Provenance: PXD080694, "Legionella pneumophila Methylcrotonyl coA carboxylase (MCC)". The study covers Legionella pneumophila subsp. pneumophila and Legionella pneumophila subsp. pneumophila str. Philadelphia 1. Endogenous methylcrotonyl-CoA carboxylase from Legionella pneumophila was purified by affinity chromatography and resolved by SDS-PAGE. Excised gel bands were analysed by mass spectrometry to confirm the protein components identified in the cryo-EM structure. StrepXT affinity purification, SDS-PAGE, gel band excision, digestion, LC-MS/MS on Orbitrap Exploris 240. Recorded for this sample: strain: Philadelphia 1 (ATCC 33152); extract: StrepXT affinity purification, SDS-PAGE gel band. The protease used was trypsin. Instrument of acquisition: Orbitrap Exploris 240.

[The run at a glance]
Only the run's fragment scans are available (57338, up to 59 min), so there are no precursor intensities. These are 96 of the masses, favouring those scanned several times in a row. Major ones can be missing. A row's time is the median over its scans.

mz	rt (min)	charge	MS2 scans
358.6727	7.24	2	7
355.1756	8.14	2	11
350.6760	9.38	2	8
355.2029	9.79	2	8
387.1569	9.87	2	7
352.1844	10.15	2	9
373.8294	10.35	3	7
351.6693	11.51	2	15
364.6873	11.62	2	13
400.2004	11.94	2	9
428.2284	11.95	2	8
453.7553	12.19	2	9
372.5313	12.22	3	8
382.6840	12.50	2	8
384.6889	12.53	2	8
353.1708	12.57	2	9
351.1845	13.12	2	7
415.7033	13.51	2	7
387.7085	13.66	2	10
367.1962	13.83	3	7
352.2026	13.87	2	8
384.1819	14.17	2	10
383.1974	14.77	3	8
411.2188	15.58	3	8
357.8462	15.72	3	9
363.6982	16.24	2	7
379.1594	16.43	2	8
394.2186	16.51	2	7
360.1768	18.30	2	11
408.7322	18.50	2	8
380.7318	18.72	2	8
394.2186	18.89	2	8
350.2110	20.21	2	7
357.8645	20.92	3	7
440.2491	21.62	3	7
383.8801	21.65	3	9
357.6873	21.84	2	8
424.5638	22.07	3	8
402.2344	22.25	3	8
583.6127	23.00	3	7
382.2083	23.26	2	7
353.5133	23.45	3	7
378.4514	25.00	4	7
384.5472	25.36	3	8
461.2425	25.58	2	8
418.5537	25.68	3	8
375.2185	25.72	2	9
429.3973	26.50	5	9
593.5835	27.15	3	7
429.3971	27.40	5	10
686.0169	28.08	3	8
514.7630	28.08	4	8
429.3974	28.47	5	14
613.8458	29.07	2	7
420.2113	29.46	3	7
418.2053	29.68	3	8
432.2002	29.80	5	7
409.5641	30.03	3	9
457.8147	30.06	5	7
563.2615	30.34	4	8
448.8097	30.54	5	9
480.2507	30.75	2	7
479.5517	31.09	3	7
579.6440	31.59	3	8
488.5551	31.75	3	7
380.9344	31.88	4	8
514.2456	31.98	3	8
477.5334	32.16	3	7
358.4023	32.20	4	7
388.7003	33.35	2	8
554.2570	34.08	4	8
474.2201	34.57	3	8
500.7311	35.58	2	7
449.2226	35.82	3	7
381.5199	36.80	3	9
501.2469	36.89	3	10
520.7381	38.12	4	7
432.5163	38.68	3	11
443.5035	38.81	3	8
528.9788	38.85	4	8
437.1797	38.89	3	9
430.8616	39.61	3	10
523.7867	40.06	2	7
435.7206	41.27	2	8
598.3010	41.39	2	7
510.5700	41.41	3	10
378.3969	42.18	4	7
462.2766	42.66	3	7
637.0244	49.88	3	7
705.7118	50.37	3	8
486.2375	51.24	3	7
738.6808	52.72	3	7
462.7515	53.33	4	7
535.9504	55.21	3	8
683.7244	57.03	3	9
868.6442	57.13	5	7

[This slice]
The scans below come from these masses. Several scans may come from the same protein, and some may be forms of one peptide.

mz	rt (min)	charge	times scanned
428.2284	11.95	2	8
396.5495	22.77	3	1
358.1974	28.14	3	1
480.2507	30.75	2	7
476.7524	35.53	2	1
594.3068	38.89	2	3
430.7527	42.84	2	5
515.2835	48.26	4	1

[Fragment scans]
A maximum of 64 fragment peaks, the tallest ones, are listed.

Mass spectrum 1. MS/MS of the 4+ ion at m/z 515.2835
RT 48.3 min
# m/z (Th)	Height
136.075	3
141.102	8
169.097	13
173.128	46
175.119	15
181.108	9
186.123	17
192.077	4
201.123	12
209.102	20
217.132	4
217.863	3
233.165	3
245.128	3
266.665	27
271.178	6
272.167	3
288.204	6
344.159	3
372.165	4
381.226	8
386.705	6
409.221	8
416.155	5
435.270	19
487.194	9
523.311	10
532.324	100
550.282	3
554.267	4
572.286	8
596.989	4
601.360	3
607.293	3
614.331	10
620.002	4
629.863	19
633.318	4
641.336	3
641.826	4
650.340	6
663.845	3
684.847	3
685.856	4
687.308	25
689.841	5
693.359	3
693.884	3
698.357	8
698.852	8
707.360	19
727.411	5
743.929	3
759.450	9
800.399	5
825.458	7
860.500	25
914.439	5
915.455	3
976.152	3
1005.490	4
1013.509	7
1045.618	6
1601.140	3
Candidate sequences:
- SLAHYDIGGVK[+57.0215]TNIPFLR: 90%
Peak annotations:
y4	532.324
a2	173.128
y4++	266.665
b6	687.308
y7	860.500
int. AH	209.102
b13++	707.360
y3	435.270
y11++	629.863
y1	175.119
b2	201.123
y8++	523.311
int. AHYD	487.194
y6	759.450
int. AH-CO	181.108
b13-NH3++	698.852
b13-H2O++	698.357
b5	572.286
a4	381.226
b4	409.221
y14++	825.458
b10	1013.509
b12++	650.340
y8	1045.618
y2-NH3	271.178
y2	288.204
b7	800.399
b9	914.439
int. HYD	416.155
int. PF-CO	217.132
y16+++	620.002
b5-H2O	554.267
int. AHY	372.165
b12-NH3++	641.826
int. PF	245.128
y10++	601.360
Y immonium	136.075
y13++	743.929
b6++	344.159
b12-H2O++	641.336

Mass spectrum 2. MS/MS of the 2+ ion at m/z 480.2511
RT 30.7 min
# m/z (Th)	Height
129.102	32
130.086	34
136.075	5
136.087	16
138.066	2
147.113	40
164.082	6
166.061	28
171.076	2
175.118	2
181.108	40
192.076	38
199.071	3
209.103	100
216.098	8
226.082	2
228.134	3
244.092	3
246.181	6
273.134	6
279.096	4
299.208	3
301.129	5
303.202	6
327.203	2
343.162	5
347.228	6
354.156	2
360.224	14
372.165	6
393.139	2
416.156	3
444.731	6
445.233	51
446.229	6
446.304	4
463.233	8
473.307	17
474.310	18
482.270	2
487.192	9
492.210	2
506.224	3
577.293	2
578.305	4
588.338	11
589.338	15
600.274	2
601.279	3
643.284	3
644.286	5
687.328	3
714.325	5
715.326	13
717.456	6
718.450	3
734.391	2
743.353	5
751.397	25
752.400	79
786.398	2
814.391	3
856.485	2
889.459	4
Candidate sequences:
- AHYDIGGVK: 99%
Peak annotations:
b2	209.103
y1	147.113
a2	181.108
y1-NH3	130.086
y1-H2O	129.102
y7	751.397
y5	473.307
y4	360.224
y6	588.338
b4	487.192
b3	372.165
y3	303.202
y2	246.181
y8++	444.731
int. HY-CO	273.134
b7	714.325
Y immonium	136.075
int. DIGG	343.162
int. HY	301.129
int. YD	279.096
int. HYD	416.156
int. IGG	228.134
int. IGGV	327.203
b3-H2O	354.156
b5	600.274

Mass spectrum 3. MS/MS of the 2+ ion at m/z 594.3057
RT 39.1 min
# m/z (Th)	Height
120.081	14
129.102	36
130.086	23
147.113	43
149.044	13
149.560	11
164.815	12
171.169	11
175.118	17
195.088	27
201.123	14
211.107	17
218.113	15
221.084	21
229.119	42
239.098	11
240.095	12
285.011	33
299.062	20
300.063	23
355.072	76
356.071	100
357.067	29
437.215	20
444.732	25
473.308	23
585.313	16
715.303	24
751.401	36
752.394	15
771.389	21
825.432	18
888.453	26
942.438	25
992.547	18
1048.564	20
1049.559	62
Compared with scan 2, the neutral mass is about 228.11 Da heavier. The peaks in common include that scan's y1, y5, y7 and y8++. Moved by the same mass: scan 2's b2 to 437.215 (b4 here), b4 to 715.303 (b6 here), b7 to 942.438 (b9 here).
Candidate sequences:
- [+27.9949]-SLAHYDIGGVK: 70%
- S[+27.9949]LAHYDIGGVK: 20%
Peak annotations for the first candidate:
y1	147.113
b2	229.119
y1-H2O	129.102
y7	751.401
y8	888.453
y8++	444.732
b9	942.438
b6	715.303
y1-NH3	130.086
y5	473.308
b4	437.215
b2-H2O	211.107
a2	201.123

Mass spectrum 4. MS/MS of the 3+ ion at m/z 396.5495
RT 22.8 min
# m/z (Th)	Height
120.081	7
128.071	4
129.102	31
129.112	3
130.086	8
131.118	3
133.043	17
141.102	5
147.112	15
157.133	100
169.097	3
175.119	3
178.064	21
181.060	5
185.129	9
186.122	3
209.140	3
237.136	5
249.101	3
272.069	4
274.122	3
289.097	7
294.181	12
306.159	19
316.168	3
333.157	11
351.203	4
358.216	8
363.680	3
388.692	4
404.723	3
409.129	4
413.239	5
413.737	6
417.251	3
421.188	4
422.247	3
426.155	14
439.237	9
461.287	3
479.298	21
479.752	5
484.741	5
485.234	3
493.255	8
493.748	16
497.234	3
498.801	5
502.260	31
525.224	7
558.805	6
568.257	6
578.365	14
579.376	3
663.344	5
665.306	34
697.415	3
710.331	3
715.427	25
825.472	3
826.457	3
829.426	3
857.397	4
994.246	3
Candidate sequences:
- AIC[+57.0215]QHVK[+57.0215]FK: 75%
- another sequence or form: 25%
Peak annotations:
a2	157.133
y7++	502.260
y1-H2O	129.102
y5	715.427
y3	479.298
C(cam) immonium	133.043
y7-NH3++	493.748
y1	147.112
int. C[+57.0215]QH	426.155
y4	578.365
y2	294.181
b2	185.129
y1-NH3	130.086
y5++	358.216
int. C[+57.0215]Q	289.097
F immonium	120.081
int. C[+57.0215]QHV	525.224
y6-NH3++	413.737
y8++	558.805
int. HV	237.136
y3-H2O	461.287
y6-NH3	826.457
int. HV-CO	209.140
int. IC[+57.0215]	274.122
y6++	422.247

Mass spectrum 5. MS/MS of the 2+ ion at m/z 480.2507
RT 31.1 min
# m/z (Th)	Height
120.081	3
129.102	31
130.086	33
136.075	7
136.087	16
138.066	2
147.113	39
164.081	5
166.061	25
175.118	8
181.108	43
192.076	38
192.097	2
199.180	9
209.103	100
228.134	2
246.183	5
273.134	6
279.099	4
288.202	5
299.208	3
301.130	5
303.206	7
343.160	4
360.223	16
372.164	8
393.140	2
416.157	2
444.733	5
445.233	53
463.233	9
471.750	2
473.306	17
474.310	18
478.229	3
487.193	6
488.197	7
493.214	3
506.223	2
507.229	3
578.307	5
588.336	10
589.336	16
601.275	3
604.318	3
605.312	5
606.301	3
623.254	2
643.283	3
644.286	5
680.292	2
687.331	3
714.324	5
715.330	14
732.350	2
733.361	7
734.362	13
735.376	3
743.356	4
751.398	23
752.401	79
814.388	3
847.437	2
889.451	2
Same precursor as scan 2 and at about the same time. Recurring here: that scan's y1, y2, y3, y4, y5, y6, y7 and y8++.
Candidate sequences:
- AHYDIGGVK: 99%
Peak annotations:
b2	209.103
a2	181.108
y1	147.113
y1-NH3	130.086
y1-H2O	129.102
y7	751.398
y5	473.306
y4	360.223
y7-NH3	734.362
y6	588.336
b3	372.164
Y immonium	136.075
y3	303.206
b4	487.193
int. HY-CO	273.134
int. HY	301.130
y2	246.183
b7	714.324
y8++	444.733
int. DIGG	343.160
int. YD	279.099
int. IGG	228.134
int. HYD	416.157

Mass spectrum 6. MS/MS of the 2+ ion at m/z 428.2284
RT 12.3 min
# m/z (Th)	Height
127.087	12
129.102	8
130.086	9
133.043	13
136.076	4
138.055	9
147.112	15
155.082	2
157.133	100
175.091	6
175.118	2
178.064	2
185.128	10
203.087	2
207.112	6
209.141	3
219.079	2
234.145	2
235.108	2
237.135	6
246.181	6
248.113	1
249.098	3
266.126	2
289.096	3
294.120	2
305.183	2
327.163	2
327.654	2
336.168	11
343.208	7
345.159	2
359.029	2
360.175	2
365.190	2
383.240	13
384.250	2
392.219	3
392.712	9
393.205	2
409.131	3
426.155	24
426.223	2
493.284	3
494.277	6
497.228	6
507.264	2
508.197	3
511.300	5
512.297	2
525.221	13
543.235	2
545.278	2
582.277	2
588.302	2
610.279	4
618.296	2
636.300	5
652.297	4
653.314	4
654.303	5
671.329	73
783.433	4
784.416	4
Candidate sequences:
- AIC[+57.0215]QHVK: 99%
Peak annotations:
a2	157.133
y5	671.329
int. C[+57.0215]QH	426.155
y1	147.112
int. C[+57.0215]QHV	525.221
y3	383.240
C(cam) immonium	133.043
y5++	336.168
b2	185.128
y1-NH3	130.086
y6++	392.712
y1-H2O	129.102
int. HV	237.135
y2	246.181
y4-NH3	494.277
y5-NH3	654.303
y4	511.300
y6	784.416
b5	610.279
y4-H2O	493.284
int. HV-CO	209.141
int. C[+57.0215]Q	289.096
b3	345.159
int. QH	266.126
y5-NH3++	327.654
int. QHV	365.190

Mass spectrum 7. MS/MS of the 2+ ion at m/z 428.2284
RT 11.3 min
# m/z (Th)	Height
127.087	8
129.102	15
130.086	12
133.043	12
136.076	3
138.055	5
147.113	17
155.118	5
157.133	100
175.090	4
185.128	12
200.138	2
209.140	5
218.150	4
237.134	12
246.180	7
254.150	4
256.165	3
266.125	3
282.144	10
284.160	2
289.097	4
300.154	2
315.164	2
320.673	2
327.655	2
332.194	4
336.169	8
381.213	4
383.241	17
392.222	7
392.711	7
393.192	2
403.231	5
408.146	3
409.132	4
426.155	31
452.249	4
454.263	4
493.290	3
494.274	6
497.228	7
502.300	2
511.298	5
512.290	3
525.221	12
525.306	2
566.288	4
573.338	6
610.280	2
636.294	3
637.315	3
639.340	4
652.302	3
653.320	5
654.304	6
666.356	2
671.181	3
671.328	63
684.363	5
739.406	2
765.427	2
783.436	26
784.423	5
The same precursor as scan 6. Shared peaks include scan 6's y1, y2, y3, y4, y5, y5++, y6 and y6++.
Candidate sequences:
- AIC[+57.0215]QHVK: 99%
Peak annotations:
a2	157.133
y5	671.328
int. C[+57.0215]QH	426.155
y1	147.113
y3	383.241
y1-H2O	129.102
C(cam) immonium	133.043
y1-NH3	130.086
b2	185.128
int. C[+57.0215]QHV	525.221
int. HV	237.134
y5++	336.169
y2	246.180
y6++	392.711
y4-NH3	494.274
y5-NH3	654.304
y6	784.423
int. HV-CO	209.140
y4	511.298
int. C[+57.0215]Q	289.097
int. QH	266.125
y4-H2O	493.290
b5	610.280
y5-NH3++	327.655

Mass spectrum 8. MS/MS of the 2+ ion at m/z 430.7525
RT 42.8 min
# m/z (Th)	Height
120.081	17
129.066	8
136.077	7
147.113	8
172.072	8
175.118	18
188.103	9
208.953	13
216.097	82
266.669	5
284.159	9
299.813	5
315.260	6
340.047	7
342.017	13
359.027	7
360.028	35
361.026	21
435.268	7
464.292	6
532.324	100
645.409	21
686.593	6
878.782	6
Compared with scan 1, this peptide measures about 1197.61 Da lighter. The peaks in common include scan 1's y1, y3, y4 and y4++.
Candidate sequences:
- TNIPFLR: 95%
Peak annotations:
y4	532.324
b2	216.097
y5	645.409
y1	175.118
F immonium	120.081
a2	188.103
y3	435.268
y4++	266.669

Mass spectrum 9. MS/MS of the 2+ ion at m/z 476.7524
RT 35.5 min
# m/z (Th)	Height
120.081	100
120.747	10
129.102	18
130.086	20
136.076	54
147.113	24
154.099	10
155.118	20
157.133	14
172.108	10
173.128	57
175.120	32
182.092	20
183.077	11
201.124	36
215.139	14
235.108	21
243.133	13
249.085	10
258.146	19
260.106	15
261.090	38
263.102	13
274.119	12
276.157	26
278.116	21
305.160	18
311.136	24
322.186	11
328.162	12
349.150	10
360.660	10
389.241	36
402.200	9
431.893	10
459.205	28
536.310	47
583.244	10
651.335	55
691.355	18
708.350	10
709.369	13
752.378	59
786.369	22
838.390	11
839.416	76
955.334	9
Candidate sequences:
- LSTDFLEK: 99%
Peak annotations:
F immonium	120.081
y7	839.416
y6	752.378
a2	173.128
y5	651.335
y4	536.310
b2	201.124
y3	389.241
y2	276.157
y1	147.113
int. DF-CO	235.108
y1-NH3	130.086
y2-H2O	258.146
y1-H2O	129.102
int. LE-CO	215.139
int. LE	243.133
int. DF	263.102

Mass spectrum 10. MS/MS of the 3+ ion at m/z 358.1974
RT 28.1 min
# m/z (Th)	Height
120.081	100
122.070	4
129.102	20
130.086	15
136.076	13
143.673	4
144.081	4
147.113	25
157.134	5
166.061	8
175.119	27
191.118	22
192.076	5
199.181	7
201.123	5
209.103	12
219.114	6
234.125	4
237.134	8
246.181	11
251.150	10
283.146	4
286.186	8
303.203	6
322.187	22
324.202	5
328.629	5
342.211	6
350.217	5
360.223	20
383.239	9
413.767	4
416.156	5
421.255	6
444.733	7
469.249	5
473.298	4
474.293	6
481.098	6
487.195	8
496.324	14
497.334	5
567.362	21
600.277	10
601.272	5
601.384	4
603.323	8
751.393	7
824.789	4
Relative to scan 2, the neutral mass is about 113.08 Da heavier. The peaks in common include scan 2's y1, y2, y3, y4, y7 and y8++. Shifted by that mass: that scan's b2 to 322.187 (b3 here), b4 to 600.277 (b5 here).
Candidate sequences:
- LAHYDIGGVK: 99%
Peak annotations:
y1	147.113
b3	322.187
y4	360.223
y1-H2O	129.102
y1-NH3	130.086
Y immonium	136.076
y2	246.181
b5	600.277
int. AHYD	487.195
y8++	444.733
y7	751.393
y4-H2O	342.211
y3	303.203
int. HYD	416.156
a2	157.134
b4-H2O++	234.125

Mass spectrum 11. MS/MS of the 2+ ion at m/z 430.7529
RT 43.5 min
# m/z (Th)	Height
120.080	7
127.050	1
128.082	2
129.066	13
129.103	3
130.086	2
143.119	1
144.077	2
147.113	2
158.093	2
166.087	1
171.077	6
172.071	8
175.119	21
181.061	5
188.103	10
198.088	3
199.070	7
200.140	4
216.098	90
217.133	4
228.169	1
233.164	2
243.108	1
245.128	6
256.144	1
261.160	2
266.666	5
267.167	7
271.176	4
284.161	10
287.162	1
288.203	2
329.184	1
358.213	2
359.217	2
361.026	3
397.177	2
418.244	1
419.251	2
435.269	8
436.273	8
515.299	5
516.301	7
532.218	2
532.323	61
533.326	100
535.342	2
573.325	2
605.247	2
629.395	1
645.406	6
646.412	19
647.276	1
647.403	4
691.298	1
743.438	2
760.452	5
The same precursor as scan 8. Recurring here: scan 8's b2, y1, y3, y4, y4++ and y5.
Candidate sequences:
- TNIPFLR: 98%
Peak annotations:
b2	216.098
y4	532.323
y1	175.119
a2	188.103
y3	435.269
b2-NH3	199.070
F immonium	120.080
int. PF	245.128
y5	645.406
y4-NH3	515.299
y4++	266.666
y2-NH3	271.176
int. PF-CO	217.133
b2-H2O	198.088
y2	288.203
y1-NH3	158.093
int. IPF	358.213
int. FL	261.160
int. FL-CO	233.164
y3-NH3	418.244
b3	329.184

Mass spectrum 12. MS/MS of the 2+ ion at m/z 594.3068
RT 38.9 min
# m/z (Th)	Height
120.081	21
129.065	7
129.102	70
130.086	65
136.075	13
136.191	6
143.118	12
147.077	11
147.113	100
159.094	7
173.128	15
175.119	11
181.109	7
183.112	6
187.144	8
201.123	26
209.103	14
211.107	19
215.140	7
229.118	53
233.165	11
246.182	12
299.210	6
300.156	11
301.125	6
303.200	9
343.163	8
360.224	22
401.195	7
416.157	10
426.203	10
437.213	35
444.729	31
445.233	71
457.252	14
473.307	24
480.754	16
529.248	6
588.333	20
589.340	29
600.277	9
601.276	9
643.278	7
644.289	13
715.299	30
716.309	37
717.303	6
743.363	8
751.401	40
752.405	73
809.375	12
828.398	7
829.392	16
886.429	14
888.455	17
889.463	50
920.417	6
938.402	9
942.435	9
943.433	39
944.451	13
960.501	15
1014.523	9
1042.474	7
Against scan 10, this peptide measures about 115.03 Da heavier. Recurring here: that scan's y1, y2, y3, y4, y7 and y8++. Moved by the same mass: that scan's b3 to 437.213 (b4 here), b5 to 715.299 (b6 here).
Candidate sequences:
- [+27.9949]-SLAHYDIGGVK: 70%
- S[+27.9949]LAHYDIGGVK: 20%
Peak annotations for the first candidate:
y1	147.113
y1-H2O	129.102
y1-NH3	130.086
b2	229.118
y7	751.401
b4	437.213
y8++	444.729
b6	715.299
a2	201.123
y5	473.307
y4	360.224
y6	588.333
b2-H2O	211.107
y8	888.455
int. AH	209.103
Y immonium	136.075
y2	246.182
b3	300.156
int. HYD	416.157
y3	303.200
b9	942.435
b5	600.277
int. DIGG	343.163
int. AH-CO	181.109
b7	828.398

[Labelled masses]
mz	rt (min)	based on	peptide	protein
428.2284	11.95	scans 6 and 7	AIC[+57.0215]QHVK	Biotin carboxylase (Q5ZUG9)
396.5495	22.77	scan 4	AIC[+57.0215]QHVK[+57.0215]FK (uncertain)	Biotin carboxylase (Q5ZUG9), if the peptide is right
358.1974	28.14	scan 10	LAHYDIGGVK	Biotin carboxylase (Q5ZUG9)
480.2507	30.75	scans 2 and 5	AHYDIGGVK	Biotin carboxylase (Q5ZUG9)
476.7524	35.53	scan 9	LSTDFLEK	Biotin carboxylase (Q5ZUG9)
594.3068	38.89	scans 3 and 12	[+27.9949]-SLAHYDIGGVK (site uncertain)	Biotin carboxylase (Q5ZUG9)
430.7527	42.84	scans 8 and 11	TNIPFLR	Biotin carboxylase (Q5ZUG9)
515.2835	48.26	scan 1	SLAHYDIGGVK[+57.0215]TNIPFLR	Biotin carboxylase (Q5ZUG9)

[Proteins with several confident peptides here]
- Scans 1, 2, 3, 5, 6, 7, 8, 9, 10, 11 and 12: 7 peptides of Biotin carboxylase (lpg1829, Q5ZUG9). These scans cover residues 429-453 and 459-466 of its 677 residues. Scan 4 may belong here too.